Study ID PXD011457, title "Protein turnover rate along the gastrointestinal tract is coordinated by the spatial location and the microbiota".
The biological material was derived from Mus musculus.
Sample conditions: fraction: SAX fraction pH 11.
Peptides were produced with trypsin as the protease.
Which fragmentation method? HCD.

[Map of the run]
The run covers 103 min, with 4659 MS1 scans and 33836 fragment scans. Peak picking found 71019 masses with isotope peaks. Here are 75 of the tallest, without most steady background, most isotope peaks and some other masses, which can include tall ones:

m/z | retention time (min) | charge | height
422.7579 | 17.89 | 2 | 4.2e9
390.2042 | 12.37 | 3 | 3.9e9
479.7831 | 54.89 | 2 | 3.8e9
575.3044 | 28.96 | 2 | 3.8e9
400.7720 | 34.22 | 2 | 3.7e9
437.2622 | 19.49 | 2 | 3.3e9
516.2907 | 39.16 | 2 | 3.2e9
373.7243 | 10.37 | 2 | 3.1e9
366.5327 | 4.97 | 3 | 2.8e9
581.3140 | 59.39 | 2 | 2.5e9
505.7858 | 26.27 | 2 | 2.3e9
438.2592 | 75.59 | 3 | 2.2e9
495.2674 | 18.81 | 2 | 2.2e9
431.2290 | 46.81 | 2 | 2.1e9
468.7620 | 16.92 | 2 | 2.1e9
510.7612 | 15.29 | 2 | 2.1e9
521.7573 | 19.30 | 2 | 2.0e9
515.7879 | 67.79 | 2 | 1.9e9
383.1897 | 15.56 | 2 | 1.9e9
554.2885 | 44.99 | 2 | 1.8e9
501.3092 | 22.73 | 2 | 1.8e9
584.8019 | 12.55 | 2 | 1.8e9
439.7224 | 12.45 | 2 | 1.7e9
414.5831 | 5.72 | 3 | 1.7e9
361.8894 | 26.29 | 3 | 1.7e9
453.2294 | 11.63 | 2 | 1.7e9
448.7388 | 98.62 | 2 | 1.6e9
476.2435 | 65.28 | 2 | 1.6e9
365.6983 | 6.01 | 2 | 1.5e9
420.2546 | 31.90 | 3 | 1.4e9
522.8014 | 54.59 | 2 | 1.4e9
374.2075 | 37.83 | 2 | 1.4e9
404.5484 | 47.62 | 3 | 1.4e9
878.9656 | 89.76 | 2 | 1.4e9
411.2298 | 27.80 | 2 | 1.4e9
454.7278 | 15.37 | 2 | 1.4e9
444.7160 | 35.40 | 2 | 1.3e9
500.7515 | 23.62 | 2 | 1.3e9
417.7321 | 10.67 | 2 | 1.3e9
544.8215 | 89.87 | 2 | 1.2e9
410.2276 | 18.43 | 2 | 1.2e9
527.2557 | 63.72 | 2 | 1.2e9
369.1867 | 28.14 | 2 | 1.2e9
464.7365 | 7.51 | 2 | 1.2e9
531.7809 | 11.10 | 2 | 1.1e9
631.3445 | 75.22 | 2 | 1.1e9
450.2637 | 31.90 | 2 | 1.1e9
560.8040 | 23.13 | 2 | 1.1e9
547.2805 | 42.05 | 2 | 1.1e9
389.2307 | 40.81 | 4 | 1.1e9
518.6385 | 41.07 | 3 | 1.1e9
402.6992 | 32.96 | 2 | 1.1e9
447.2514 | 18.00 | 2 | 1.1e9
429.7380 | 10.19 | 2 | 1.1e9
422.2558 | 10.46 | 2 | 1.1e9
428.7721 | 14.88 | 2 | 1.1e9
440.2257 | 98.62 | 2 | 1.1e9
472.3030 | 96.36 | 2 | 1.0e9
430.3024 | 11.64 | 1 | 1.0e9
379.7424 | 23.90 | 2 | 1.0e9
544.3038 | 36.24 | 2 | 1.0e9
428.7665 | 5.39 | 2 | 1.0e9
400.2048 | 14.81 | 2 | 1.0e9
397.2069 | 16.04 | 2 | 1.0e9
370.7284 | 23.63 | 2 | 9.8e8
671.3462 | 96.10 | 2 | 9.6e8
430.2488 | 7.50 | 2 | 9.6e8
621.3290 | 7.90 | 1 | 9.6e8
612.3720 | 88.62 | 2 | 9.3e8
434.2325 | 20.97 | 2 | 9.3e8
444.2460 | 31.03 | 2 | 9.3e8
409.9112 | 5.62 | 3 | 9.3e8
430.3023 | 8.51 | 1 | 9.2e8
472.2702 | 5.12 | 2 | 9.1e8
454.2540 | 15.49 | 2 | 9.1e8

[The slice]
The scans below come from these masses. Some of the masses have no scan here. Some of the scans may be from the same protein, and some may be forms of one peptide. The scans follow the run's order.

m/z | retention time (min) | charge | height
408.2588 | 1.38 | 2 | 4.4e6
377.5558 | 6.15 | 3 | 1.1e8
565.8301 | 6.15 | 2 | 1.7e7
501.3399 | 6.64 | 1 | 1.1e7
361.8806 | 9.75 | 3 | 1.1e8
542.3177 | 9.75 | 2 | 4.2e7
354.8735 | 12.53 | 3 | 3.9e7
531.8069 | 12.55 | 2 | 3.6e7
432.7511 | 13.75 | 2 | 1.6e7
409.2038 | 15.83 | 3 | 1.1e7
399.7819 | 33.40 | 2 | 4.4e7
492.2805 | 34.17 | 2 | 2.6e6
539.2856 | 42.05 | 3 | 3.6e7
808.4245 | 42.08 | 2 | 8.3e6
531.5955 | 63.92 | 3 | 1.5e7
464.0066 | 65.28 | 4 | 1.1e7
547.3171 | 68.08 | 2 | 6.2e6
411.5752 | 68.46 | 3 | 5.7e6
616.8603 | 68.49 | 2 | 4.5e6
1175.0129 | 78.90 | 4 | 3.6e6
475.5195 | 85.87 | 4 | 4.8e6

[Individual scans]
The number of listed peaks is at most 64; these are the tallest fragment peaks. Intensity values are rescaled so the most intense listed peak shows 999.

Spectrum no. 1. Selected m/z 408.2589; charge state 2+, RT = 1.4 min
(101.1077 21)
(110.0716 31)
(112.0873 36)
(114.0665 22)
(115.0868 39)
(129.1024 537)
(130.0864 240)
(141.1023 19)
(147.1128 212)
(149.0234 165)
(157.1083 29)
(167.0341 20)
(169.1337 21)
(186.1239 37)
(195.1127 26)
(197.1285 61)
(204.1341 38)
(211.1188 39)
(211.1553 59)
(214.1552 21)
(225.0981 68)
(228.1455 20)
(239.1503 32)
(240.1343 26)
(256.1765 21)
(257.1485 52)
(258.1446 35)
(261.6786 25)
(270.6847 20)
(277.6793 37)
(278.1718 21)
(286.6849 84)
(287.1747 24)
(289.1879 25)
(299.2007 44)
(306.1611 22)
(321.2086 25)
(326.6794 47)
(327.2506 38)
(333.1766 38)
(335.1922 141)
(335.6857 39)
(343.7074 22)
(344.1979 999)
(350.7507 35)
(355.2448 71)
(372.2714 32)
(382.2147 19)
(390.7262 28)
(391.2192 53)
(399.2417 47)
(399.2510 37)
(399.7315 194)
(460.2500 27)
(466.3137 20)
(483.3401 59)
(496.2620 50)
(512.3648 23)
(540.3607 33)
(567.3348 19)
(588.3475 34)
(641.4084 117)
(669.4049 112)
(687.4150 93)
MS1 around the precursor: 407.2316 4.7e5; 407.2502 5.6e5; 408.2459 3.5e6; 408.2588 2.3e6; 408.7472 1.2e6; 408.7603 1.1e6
Ranked matches:
1) RVVKGEK - 0.98
Source protein: Major vault protein (Mvp, Q9EQK5)
Peak labels: 147.1128 [y1 +K], 333.1766 [y3 +GE], 256.1765 [b2 +RV], 355.2448 [b3 +V], 483.3401 [b4 +K], 540.3607 [b5 +G], 270.6847 [b5^2], 669.4049 [b6 +E], 129.1024 [y1-18], 130.0864 [y1-17], 258.1446 [y2-18], 239.1503 [b2-17], 466.3137 [b4-17], 261.6786 [b5-18^2], 327.2506 [a3], 512.3648 [a5], 641.4084 [a6], 399.2510 [precursor-18^2], 101.1077 [imm(K)], 112.0873 [imm(R-17)]

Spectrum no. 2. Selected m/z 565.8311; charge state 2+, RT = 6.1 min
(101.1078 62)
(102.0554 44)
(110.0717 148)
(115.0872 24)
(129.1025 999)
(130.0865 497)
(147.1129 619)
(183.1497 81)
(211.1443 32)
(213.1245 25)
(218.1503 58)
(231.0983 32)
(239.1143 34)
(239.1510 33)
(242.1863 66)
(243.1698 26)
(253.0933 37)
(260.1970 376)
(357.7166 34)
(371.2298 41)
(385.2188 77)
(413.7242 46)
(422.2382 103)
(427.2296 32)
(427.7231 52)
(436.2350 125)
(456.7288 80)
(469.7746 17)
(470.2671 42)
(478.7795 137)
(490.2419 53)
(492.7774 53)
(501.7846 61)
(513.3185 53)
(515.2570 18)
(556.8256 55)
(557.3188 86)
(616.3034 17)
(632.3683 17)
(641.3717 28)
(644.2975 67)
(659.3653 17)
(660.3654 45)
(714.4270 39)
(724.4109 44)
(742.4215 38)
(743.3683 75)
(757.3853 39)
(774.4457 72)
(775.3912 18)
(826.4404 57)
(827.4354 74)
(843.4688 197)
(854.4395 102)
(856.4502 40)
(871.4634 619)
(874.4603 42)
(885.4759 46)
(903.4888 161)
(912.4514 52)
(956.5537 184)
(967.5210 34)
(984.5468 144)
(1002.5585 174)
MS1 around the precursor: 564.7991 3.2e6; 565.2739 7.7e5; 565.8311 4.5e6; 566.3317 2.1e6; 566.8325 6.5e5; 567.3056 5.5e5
Ranked matches:
1) KVERQTELK - 0.99
Source protein: Polyadenylate-binding protein 1 (Pabpc1, P29341)
Peak labels: 147.1129 [y1 +K], 260.1970 [y2 +L], 774.4457 [y6], 903.4888 [y7 +E], 1002.5585 [y8 +V], 501.7846 [y8^2], 513.3185 [b4], 641.3717 [b5 +Q], 742.4215 [b6 +T], 871.4634 [b7 +E], 436.2350 [b7^2], 984.5468 [b8 +L], 492.7774 [b8^2], 129.1025 [y1-18], 130.0865 [y1-17], 242.1863 [y2-18], 243.1698 [y2-17], 371.2298 [y3-18], 885.4759 [y7-18], 211.1443 [b2-17], 724.4109 [b6-18], 854.4395 [b7-17], 427.2296 [b7-18^2], 427.7231 [b7-17^2], 967.5210 [b8-17], 101.1078 [a1], 714.4270 [a6], 843.4688 [a7], 956.5537 [a8], 556.8256 [precursor-18^2], 557.3188 [precursor-17^2], 231.0983 [internal TE], 385.2188 [internal VER], 515.2570 [internal ERQT], 102.0554 [imm(E)]

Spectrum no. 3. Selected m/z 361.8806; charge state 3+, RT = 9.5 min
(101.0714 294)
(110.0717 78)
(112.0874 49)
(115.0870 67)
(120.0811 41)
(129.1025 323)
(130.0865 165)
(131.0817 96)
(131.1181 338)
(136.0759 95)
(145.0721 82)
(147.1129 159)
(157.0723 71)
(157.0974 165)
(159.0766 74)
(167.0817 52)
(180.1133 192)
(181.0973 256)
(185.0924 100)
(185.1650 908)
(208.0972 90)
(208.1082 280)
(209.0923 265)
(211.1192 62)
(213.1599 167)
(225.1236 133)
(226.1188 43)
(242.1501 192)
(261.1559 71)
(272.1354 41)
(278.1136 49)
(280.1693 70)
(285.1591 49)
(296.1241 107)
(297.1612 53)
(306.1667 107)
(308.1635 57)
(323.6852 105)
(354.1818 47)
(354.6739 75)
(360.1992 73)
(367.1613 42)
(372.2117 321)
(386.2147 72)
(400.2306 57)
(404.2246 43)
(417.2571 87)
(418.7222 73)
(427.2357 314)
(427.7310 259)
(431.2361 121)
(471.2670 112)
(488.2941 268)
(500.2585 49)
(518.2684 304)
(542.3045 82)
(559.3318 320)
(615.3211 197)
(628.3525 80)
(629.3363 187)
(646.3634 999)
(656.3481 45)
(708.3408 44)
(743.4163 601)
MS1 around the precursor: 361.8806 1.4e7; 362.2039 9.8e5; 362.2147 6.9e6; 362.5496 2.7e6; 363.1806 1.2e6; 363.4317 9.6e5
Ranked matches:
1) VLQPSAARNK - 0.99
Source protein: Major vault protein (Mvp, Q9EQK5)
Peak labels: 147.1129 [y1 +K], 261.1559 [y2 +N], 131.0817 [y2^2], 417.2571 [y3 +R], 488.2941 [y4 +A], 559.3318 [y5 +A], 280.1693 [y5^2], 646.3634 [y6 +S], 323.6852 [y6^2], 743.4163 [y7 +P], 372.2117 [y7^2], 213.1599 [b2 +VL], 129.1025 [y1-18], 130.0865 [y1-17], 400.2306 [y3-17], 471.2670 [y4-17], 542.3045 [y5-17], 628.3525 [y6-18], 629.3363 [y6-17], 427.2357 [y8-18^2], 427.7310 [y8-17^2], 185.1650 [a2], 157.0974 [internal PS-28], 159.0766 [internal SA], 167.0817 [internal PS-18], 185.0924 [internal PS], 226.1188 [internal QP], 242.1501 [internal LQ], 386.2147 [internal SAAR], 101.0714 [imm(Q)], 112.0874 [imm(R-17)]

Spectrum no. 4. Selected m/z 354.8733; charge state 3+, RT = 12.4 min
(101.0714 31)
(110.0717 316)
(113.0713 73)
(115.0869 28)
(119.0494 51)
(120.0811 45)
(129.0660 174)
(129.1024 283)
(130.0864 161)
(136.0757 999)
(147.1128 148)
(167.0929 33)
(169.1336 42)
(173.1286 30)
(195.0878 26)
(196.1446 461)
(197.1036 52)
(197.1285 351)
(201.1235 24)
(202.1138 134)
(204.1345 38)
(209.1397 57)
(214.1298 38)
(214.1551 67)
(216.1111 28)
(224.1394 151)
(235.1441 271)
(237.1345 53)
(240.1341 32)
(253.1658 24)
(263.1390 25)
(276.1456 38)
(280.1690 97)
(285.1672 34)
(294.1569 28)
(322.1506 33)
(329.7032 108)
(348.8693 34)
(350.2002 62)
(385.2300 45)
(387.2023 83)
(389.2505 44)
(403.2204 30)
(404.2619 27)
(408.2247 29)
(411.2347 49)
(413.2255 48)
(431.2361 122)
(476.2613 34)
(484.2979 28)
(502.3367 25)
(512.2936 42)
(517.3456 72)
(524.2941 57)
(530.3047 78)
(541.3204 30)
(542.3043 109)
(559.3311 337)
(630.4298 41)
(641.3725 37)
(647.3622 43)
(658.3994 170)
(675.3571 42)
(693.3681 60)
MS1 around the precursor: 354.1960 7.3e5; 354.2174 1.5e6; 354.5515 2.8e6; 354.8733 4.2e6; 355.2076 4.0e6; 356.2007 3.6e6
Ranked matches:
1) QIYVGRAQK - 0.99
Source protein: Polyadenylate-binding protein 1 (Pabpc1, P29341)
Peak labels: 147.1128 [y1 +K], 559.3311 [y5], 280.1690 [y5^2], 658.3994 [y6 +V], 329.7032 [y6^2], 411.2347 [y7^2 +Y], 129.1024 [y1-18], 130.0864 [y1-17], 484.2979 [y4-18], 542.3043 [y5-17], 641.3725 [y6-17], 224.1394 [b2-18], 387.2023 [b3-18], 350.2002 [b6-18^2], 101.0714 [a1], 214.1551 [a2], 348.8693 [precursor-18^3], 214.1298 [internal GR], 235.1441 [internal YV-28], 263.1390 [internal YV], 285.1672 [internal GRA], 413.2255 [internal GRAQ], 476.2613 [internal YVGR], 136.0757 [imm(Y)]

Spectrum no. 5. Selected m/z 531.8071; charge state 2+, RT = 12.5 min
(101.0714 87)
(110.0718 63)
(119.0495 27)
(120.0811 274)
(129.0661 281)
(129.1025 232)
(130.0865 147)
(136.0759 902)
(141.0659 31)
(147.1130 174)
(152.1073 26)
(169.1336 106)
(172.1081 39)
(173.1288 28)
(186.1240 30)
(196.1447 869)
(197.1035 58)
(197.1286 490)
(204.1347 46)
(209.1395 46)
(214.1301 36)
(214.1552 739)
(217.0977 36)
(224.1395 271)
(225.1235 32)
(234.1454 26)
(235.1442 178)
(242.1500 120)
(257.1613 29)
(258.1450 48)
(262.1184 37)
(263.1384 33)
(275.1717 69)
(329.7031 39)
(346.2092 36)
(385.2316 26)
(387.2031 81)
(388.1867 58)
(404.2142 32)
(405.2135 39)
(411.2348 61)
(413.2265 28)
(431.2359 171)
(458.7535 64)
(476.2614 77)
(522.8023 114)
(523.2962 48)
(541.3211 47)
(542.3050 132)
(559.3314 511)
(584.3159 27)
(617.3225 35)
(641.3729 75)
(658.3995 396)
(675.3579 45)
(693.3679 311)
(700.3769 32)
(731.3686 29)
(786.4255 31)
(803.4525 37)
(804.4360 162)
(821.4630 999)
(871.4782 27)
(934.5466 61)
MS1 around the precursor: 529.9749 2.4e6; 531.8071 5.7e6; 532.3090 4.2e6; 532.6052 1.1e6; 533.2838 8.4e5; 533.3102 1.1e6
Same neutral mass as scan 4, at another charge and at about the same time. Shared peaks include that scan's y1, y5, y6, y6^2 and y7^2.
Ranked matches:
1) QIYVGRAQK - 0.99
Source protein: Polyadenylate-binding protein 1 (Pabpc1, P29341)
Peak labels: 147.1130 [y1 +K], 275.1717 [y2 +Q], 346.2092 [y3 +A], 559.3314 [y5 +GR], 658.3995 [y6 +V], 329.7031 [y6^2], 821.4630 [y7 +Y], 411.2348 [y7^2], 934.5466 [y8 +I], 242.1500 [b2 +QI], 405.2135 [b3 +Y], 458.7535 [b8^2], 129.1025 [y1-18], 130.0865 [y1-17], 257.1613 [y2-18], 258.1450 [y2-17], 542.3050 [y5-17], 641.3729 [y6-17], 804.4360 [y7-17], 224.1395 [b2-18], 225.1235 [b2-17], 387.2031 [b3-18], 388.1867 [b3-17], 700.3769 [b6-17], 101.0714 [a1], 214.1552 [a2], 522.8023 [precursor-18^2], 523.2962 [precursor-17^2], 214.1301 [internal GR], 235.1442 [internal YV-28], 263.1384 [internal YV], 413.2265 [internal GRAQ], 476.2614 [internal YVGR], 136.0759 [imm(Y)]

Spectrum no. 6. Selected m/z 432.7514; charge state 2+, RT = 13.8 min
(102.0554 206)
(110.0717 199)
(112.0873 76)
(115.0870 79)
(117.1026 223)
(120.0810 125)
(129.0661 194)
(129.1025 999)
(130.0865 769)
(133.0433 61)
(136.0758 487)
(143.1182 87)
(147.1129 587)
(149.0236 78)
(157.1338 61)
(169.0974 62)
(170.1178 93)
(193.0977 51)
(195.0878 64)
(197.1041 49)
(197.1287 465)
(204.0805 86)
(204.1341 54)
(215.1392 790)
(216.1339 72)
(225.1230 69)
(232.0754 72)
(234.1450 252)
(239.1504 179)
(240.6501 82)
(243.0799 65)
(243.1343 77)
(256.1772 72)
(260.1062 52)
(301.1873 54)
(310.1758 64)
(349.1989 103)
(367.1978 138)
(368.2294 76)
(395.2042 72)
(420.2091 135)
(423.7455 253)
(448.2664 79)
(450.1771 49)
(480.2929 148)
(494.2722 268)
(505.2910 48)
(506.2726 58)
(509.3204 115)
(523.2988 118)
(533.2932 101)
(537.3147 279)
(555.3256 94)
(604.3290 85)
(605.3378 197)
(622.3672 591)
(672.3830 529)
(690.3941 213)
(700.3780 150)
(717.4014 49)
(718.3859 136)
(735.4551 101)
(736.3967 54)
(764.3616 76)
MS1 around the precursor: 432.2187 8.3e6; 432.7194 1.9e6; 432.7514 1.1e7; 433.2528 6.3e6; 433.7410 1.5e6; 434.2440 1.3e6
Ranked matches:
1) EIVRGYK - 0.99
Source protein: 14 kDa phosphohistidine phosphatase (Phpt1, Q9DAK9)
Peak labels: 147.1129 [y1 +K], 310.1758 [y2 +Y], 367.1978 [y3 +G], 523.2988 [y4 +R], 622.3672 [y5 +V], 735.4551 [y6 +I], 368.2294 [y6^2], 243.1343 [b2 +EI], 555.3256 [b5 +VRG], 718.3859 [b6 +Y], 129.1025 [y1-18], 130.0865 [y1-17], 505.2910 [y4-18], 506.2726 [y4-17], 605.3378 [y5-17], 225.1230 [b2-18], 480.2929 [b4-18], 240.6501 [b4-18^2], 537.3147 [b5-18], 700.3780 [b6-18], 102.0554 [a1], 215.1392 [a2], 690.3941 [a6], 423.7455 [precursor-18^2], 256.1772 [internal VR], 112.0873 [imm(R-17)], 136.0758 [imm(Y)]
Probably co-isolated: VC(cam)ALGESK, charge 2, m/z 432.22; its peaks: 234.1450 [y2], 260.1062 [b2], 420.2091 [y4], 533.2932 [y5], 604.3290 [y6], 764.3616 [y7]

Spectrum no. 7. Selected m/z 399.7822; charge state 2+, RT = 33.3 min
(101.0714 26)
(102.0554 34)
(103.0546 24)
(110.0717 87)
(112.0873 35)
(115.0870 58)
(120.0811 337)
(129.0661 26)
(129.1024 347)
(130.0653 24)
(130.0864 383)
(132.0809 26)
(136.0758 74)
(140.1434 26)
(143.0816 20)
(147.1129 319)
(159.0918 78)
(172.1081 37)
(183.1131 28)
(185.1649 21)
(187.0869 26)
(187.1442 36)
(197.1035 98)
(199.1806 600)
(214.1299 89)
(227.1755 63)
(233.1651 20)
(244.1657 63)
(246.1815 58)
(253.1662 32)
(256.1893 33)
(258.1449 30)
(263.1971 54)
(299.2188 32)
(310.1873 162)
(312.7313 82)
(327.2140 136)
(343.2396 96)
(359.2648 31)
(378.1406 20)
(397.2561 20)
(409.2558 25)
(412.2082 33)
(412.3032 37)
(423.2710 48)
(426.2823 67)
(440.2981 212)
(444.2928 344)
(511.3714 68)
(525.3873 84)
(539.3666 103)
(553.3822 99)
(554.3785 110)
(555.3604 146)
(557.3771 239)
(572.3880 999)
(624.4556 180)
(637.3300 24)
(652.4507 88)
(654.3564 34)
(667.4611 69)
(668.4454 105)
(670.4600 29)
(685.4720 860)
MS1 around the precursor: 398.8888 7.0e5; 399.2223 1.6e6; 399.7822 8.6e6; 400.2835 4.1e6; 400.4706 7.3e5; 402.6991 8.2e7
Ranked matches:
1) LLGRLVK - 0.99
Source protein: Aspartate--tRNA ligase, cytoplasmic (Dars1, Q922B2)
Peak labels: 147.1129 [y1 +K], 246.1815 [y2 +V], 359.2648 [y3 +L], 572.3880 [y5 +GR], 685.4720 [y6 +L], 343.2396 [y6^2], 227.1755 [b2 +LL], 440.2981 [b4 +GR], 553.3822 [b5 +L], 652.4507 [b6 +V], 129.1024 [y1-18], 130.0864 [y1-17], 555.3604 [y5-17], 668.4454 [y6-17], 423.2710 [b4-17], 199.1806 [a2], 412.3032 [a4], 525.3873 [a5], 624.4556 [a6], 214.1299 [internal GR], 327.2140 [internal LGR], 426.2823 [internal GRLV], 112.0873 [imm(R-17)]

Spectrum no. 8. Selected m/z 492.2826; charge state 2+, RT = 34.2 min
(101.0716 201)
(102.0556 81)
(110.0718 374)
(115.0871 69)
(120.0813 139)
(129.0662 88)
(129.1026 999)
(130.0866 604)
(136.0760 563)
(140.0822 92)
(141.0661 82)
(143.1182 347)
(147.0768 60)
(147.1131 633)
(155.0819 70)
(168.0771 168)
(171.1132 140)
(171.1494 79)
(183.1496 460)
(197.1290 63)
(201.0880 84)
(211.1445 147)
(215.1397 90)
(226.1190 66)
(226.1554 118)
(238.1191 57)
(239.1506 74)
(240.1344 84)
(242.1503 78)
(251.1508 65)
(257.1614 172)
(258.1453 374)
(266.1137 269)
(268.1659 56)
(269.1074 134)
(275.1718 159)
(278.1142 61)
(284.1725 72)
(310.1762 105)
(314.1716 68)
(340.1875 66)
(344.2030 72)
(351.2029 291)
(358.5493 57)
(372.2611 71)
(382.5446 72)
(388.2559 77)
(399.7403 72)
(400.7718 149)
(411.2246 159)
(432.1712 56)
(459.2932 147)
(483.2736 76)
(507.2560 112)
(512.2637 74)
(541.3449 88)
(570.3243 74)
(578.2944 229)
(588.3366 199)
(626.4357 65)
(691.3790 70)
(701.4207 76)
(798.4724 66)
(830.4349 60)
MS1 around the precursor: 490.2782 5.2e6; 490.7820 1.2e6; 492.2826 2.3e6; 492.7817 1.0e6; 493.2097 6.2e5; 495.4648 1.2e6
Ranked matches:
1) QGPIEAIQK - 0.90
Source protein: Mitogen-activated protein kinase kinase kinase 4 (Map3k4, O08648)
Peak labels: 147.1131 [y1 +K], 275.1718 [y2 +Q], 388.2559 [y3 +I], 459.2932 [y4 +A], 588.3366 [y5 +E], 701.4207 [y6 +I], 798.4724 [y7 +P], 399.7403 [y7^2], 129.1026 [y1-18], 130.0866 [y1-17], 257.1614 [y2-18], 258.1453 [y2-17], 570.3243 [y5-18], 168.0771 [b2-18], 266.1137 [b3-17], 507.2560 [b5-18], 578.2944 [b6-18], 691.3790 [b7-18], 101.0716 [a1], 483.2736 [precursor-18^2], 268.1659 [internal GPI], 314.1716 [internal IEA], 340.1875 [internal PIE], 411.2246 [internal PIEA], 102.0556 [imm(E)]

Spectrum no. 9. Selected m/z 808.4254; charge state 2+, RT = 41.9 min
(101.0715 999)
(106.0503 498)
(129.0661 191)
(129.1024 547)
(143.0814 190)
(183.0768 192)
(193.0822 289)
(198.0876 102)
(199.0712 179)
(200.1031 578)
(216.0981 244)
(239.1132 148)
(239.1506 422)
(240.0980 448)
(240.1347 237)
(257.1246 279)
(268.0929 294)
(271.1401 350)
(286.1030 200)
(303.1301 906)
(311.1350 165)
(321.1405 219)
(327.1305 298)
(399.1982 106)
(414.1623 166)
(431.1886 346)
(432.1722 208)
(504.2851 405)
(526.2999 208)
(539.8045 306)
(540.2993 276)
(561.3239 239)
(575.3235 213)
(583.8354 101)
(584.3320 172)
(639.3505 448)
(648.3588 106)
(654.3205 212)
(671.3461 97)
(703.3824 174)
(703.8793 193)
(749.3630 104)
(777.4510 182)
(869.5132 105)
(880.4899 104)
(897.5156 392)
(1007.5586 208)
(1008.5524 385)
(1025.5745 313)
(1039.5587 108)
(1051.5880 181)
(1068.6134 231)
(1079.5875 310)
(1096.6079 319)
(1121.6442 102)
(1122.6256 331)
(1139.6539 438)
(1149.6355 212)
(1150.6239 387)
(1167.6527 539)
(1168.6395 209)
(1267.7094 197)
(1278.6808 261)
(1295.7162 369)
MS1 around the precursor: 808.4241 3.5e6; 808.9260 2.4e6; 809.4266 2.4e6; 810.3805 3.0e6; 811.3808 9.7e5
Ranked matches:
1) QKEERLLQAAQQSS - 0.99
Source protein: Protein PET100 homolog, mitochondrial (Pet100, P0DJE0)
Peak labels: 106.0503 [y1 +S], 193.0822 [y2 +S], 321.1405 [y3 +Q], 671.3461 [b5], 897.5156 [b7 +LL], 1025.5745 [b8 +Q], 1096.6079 [b9 +A], 1167.6527 [b10 +A], 584.3320 [b10^2], 1295.7162 [b11 +Q], 648.3588 [b11^2], 303.1301 [y3-18], 431.1886 [y4-18], 432.1722 [y4-17], 239.1506 [b2-18], 240.1347 [b2-17], 654.3205 [b5-17], 880.4899 [b7-17], 1007.5586 [b8-18], 1008.5524 [b8-17], 504.2851 [b8-18^2], 1079.5875 [b9-17], 539.8045 [b9-18^2], 540.2993 [b9-17^2], 1149.6355 [b10-18], 1150.6239 [b10-17], 575.3235 [b10-18^2], 1278.6808 [b11-17], 639.3505 [b11-18^2], 703.3824 [b12-18^2], 703.8793 [b12-17^2], 101.0715 [a1], 1068.6134 [a9], 1139.6539 [a10], 1267.7094 [a11], 143.0814 [internal AA], 198.0876 [internal QS-18], 200.1031 [internal QA], 216.0981 [internal QS], 257.1246 [internal QQ], 271.1401 [internal QAA], 399.1982 [internal QAAQ]

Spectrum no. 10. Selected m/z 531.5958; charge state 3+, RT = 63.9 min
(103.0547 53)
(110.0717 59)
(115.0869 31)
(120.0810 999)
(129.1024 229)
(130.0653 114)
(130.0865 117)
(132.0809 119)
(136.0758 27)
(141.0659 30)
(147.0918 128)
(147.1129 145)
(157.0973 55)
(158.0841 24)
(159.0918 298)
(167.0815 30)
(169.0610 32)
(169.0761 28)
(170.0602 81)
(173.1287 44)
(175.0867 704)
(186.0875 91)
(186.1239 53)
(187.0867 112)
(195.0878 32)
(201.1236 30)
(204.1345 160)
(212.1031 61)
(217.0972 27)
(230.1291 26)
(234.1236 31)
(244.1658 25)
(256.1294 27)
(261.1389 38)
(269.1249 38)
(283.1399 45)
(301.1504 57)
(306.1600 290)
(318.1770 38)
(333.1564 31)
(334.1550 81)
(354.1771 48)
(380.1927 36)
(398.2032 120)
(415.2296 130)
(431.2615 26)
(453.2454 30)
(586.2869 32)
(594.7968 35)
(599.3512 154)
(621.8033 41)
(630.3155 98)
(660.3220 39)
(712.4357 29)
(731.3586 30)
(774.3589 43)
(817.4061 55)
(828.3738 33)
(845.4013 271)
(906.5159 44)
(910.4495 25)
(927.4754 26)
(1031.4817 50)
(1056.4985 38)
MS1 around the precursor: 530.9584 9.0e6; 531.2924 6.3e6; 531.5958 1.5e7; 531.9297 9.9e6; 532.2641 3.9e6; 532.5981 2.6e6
Ranked matches:
1) FWANFARNGNPNGK - 0.98
Source protein: Carboxylesterase 1F (Ces1f, Q91WU0)
Peak labels: 147.1129 [y1 +K], 204.1345 [y2 +G], 318.1770 [y3 +N], 415.2296 [y4 +P], 927.4754 [y9], 594.7968 [y11^2 +NF], 630.3155 [y12^2 +A], 334.1550 [b2 +FW], 129.1024 [y1-18], 130.0865 [y1-17], 186.1239 [y2-18], 301.1504 [y3-17], 398.2032 [y4-17], 910.4495 [y9-17], 621.8033 [y12-17^2], 306.1600 [a2], 186.0875 [internal AN], 212.1031 [internal NP], 269.1249 [internal GNP], 333.1564 [internal ANF], 120.0810 [imm(F)], 159.0918 [imm(W)]
Probably co-isolated: VGSLDNVGHLPAGGAVK, charge 3, m/z 530.96; its peaks: 157.0973 [b2], 431.2615 [y5], 586.2869 [b6], 599.3512 [y7], 712.4357 [y8], 906.5159 [y10]

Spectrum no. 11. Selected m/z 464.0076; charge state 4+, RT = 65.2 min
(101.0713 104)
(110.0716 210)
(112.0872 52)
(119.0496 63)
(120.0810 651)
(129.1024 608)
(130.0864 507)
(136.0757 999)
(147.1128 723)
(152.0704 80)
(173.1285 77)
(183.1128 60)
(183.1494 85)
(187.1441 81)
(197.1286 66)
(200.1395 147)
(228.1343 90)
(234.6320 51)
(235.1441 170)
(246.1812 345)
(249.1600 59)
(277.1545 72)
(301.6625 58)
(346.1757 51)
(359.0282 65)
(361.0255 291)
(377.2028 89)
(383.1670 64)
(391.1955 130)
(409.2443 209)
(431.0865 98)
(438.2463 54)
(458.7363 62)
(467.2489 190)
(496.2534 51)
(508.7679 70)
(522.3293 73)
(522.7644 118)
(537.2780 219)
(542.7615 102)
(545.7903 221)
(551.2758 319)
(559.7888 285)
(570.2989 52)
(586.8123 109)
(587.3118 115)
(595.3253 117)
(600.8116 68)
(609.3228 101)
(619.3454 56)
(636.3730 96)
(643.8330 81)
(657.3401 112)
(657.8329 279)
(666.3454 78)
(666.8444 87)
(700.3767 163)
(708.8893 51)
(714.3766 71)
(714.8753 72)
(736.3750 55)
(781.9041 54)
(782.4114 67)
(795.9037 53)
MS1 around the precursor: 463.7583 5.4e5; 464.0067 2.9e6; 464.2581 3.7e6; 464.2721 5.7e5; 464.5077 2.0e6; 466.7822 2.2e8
Ranked matches:
1) QDRITRYQGVNLYVK - 0.99
Source protein: Polyadenylate-binding protein 1 (Pabpc1, P29341)
Peak labels: 147.1128 [y1 +K], 246.1812 [y2 +V], 409.2443 [y3 +Y], 522.3293 [y4 +L], 636.3730 [y5 +N], 467.2489 [b7^2], 559.7888 [b9^2 +QG], 609.3228 [b10^2 +V], 666.3454 [b11^2 +N], 129.1024 [y1-18], 130.0864 [y1-17], 619.3454 [y5-17], 383.1670 [b3-17], 496.2534 [b4-17], 377.2028 [b6-17^2], 458.7363 [b7-17^2], 522.7644 [b8-17^2], 551.2758 [b9-17^2], 600.8116 [b10-17^2], 657.3401 [b11-18^2], 657.8329 [b11-17^2], 714.3766 [b12-17^2], 795.9037 [b13-17^2], 101.0713 [a1], 200.1395 [internal NL-28], 228.1343 [internal NL], 249.1600 [internal LY-28], 277.1545 [internal LY], 391.1955 [internal NLY], 112.0872 [imm(R-17)], 136.0757 [imm(Y)], 666.8444 [b11^2 13C], 714.8753 [b12-17^2 13C]

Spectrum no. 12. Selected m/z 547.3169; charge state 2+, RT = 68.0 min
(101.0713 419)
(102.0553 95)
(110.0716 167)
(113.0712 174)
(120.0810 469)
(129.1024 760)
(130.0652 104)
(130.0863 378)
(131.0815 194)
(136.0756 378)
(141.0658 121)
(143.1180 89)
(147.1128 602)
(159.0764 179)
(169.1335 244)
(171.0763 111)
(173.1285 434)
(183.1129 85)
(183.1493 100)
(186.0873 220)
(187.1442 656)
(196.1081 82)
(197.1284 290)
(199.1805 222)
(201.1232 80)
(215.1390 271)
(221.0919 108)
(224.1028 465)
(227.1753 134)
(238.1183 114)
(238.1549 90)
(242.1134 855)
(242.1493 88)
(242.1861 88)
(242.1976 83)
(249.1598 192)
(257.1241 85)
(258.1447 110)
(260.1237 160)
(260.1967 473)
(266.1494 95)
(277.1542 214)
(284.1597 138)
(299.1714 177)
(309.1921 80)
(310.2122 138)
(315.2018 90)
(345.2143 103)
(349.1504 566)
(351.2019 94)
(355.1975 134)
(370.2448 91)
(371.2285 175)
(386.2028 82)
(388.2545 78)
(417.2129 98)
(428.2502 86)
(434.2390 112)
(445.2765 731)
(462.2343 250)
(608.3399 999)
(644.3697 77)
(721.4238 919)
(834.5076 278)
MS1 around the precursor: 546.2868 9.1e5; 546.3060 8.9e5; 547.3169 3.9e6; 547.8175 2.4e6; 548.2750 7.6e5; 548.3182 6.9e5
Ranked matches:
1) ASTLLYGQLK - 0.99
Source protein: DnaJ homolog subfamily C member 10 (Dnajc10, Q9DC23)
Peak labels: 147.1128 [y1 +K], 260.1967 [y2 +L], 388.2545 [y3 +Q], 445.2765 [y4 +G], 608.3399 [y5 +Y], 721.4238 [y6 +L], 834.5076 [y7 +L], 159.0764 [b2 +AS], 260.1237 [b3 +T], 129.1024 [y1-18], 130.0863 [y1-17], 242.1861 [y2-18], 370.2448 [y3-18], 371.2285 [y3-17], 428.2502 [y4-17], 141.0658 [b2-18], 242.1134 [b3-18], 355.1975 [b4-18], 131.0815 [a2], 186.0873 [internal GQ], 187.1442 [internal TL-28], 197.1284 [internal TL-18], 199.1805 [internal LL-28], 215.1390 [internal TL], 221.0919 [internal YG], 227.1753 [internal LL], 242.1493 [internal QL], 249.1598 [internal LY-28], 277.1542 [internal LY], 299.1714 [internal GQL], 349.1504 [internal YGQ], 462.2343 [internal LYGQ], 101.0713 [imm(Q)], 136.0756 [imm(Y)]

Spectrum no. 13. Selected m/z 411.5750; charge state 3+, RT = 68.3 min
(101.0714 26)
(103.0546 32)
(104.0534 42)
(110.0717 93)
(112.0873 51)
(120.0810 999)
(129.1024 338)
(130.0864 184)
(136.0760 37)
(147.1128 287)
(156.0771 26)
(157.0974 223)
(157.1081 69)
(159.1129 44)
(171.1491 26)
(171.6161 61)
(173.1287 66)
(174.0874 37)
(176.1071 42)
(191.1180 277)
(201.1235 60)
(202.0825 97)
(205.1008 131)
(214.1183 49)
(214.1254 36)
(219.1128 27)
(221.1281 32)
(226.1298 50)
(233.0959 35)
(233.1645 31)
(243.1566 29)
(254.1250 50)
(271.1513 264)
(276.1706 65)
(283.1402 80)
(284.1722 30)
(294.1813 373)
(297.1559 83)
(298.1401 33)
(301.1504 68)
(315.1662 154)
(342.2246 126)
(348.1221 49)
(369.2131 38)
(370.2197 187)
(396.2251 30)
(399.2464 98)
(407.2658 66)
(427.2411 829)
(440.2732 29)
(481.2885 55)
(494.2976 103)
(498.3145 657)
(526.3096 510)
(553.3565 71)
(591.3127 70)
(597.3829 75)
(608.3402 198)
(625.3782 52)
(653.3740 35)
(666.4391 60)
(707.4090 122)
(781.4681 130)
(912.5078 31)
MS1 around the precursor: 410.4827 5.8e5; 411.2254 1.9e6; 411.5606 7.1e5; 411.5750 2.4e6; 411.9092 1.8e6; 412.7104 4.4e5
Ranked matches:
1) RNVGVVNSLFK - 0.99
Source protein: Conserved oligomeric Golgi complex subunit 5 (Cog5, Q8C0L8)
Peak labels: 147.1128 [y1 +K], 294.1813 [y2 +F], 407.2658 [y3 +L], 494.2976 [y4 +S], 608.3402 [y5 +N], 707.4090 [y6 +V], 271.1513 [b2 +RN], 370.2197 [b3 +V], 427.2411 [b4 +G], 214.1254 [b4^2], 526.3096 [b5 +V], 625.3782 [b6 +V], 129.1024 [y1-18], 130.0864 [y1-17], 276.1706 [y2-18], 591.3127 [y5-17], 254.1250 [b2-17], 243.1566 [a2], 342.2246 [a3], 399.2464 [a4], 498.3145 [a5], 597.3829 [a6], 157.0974 [internal VG], 173.1287 [internal SL-28], 174.0874 [internal NS-28], 201.1235 [internal SL], 202.0825 [internal NS], 214.1183 [internal NV], 283.1402 [internal VNS-18], 297.1559 [internal NSL-18], 301.1504 [internal VNS], 315.1662 [internal NSL], 112.0873 [imm(R-17)], 120.0810 [imm(F)]

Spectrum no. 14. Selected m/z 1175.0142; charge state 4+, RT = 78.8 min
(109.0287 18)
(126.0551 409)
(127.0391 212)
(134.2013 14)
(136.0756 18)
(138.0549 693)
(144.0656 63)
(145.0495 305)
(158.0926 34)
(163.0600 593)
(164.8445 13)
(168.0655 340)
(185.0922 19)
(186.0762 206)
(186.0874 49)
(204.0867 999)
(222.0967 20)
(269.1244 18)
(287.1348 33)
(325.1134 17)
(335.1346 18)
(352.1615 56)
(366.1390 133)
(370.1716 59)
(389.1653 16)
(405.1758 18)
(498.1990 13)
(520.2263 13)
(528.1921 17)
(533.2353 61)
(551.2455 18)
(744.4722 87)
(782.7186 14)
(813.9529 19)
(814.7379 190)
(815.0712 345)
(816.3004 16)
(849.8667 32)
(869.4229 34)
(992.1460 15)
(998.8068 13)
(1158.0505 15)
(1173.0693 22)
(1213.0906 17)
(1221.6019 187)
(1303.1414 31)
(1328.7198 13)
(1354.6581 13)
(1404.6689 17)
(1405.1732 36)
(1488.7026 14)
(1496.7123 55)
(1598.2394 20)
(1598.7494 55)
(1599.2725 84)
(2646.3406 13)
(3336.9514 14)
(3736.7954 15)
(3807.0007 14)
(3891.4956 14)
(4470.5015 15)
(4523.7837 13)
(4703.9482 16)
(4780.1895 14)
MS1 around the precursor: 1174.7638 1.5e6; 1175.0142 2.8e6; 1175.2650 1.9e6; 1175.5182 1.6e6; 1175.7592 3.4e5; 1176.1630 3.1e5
Ranked matches: unknown

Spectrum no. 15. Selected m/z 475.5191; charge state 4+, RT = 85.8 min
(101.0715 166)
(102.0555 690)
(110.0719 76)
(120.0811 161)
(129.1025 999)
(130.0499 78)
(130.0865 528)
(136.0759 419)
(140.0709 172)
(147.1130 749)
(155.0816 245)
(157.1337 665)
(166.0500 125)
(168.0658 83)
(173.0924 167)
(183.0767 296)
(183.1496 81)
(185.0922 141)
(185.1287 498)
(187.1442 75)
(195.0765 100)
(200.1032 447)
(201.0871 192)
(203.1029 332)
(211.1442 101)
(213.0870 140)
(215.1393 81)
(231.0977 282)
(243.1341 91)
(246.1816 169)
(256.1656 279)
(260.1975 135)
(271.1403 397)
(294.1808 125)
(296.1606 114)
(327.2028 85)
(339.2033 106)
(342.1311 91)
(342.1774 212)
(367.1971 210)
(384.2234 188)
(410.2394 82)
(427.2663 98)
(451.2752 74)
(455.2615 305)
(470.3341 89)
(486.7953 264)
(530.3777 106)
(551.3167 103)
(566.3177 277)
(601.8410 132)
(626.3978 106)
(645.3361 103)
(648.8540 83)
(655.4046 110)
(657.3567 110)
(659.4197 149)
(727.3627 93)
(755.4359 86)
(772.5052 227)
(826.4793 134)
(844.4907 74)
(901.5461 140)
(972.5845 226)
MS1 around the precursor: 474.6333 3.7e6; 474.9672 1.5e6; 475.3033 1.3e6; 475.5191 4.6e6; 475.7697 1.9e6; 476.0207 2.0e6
Ranked matches:
1) AQALAIETEAELERVKK - 0.99
Source protein: Major vault protein (Mvp, Q9EQK5)
Peak labels: 147.1130 [y1 +K], 530.3777 [y4 +RVK], 659.4197 [y5 +E], 772.5052 [y6 +L], 901.5461 [y7 +E], 451.2752 [y7^2], 972.5845 [y8 +A], 486.7953 [y8^2], 551.3167 [y9^2 +E], 601.8410 [y10^2 +T], 200.1032 [b2 +AQ], 271.1403 [b3 +A], 384.2234 [b4 +L], 455.2615 [b5 +A], 129.1025 [y1-18], 130.0865 [y1-17], 657.3567 [y11-18^2], 183.0767 [b2-17], 367.1971 [b4-17], 427.2663 [a5], 256.1656 [internal ALA], 101.0715 [imm(Q)], 102.0555 [imm(E)]

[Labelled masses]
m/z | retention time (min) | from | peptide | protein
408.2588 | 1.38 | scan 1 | RVVKGEK | Mvp
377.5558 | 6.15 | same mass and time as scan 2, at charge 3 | KVERQTELK | Pabpc1
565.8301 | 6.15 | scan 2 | KVERQTELK | Pabpc1
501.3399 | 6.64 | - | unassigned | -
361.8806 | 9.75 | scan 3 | VLQPSAARNK | Mvp
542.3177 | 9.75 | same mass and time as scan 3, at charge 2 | VLQPSAARNK | Mvp
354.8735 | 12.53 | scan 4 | QIYVGRAQK | Pabpc1
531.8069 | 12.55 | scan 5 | QIYVGRAQK | Pabpc1
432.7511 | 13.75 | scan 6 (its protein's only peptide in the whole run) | EIVRGYK | Phpt1 (rests on one peptide)
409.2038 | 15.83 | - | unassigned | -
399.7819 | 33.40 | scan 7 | LLGRLVK | Dars1
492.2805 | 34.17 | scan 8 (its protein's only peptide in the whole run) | QGPIEAIQK | Map3k4 (rests on one peptide)
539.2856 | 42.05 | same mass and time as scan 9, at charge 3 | QKEERLLQAAQQSS | Pet100
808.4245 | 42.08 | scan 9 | QKEERLLQAAQQSS | Pet100
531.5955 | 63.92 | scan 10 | FWANFARNGNPNGK | Ces1f
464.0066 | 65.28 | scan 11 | QDRITRYQGVNLYVK | Pabpc1
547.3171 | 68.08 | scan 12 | ASTLLYGQLK | Dnajc10
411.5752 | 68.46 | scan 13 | RNVGVVNSLFK | Cog5
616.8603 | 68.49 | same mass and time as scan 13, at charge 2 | RNVGVVNSLFK | Cog5
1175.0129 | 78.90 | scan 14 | unassigned | -
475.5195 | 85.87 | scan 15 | AQALAIETEAELERVKK | Mvp

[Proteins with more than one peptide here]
- Scans 1, 3 and 15: 3 peptides of Major vault protein (Mvp, Q9EQK5). These scans cover residues 300-306, 445-454 and 748-764 of its 861 residues.
- Scans 2, 4, 5 and 11: 3 peptides of Polyadenylate-binding protein 1 (Pabpc1, P29341). These scans cover residues 260-277 and 285-299 of its 636 residues.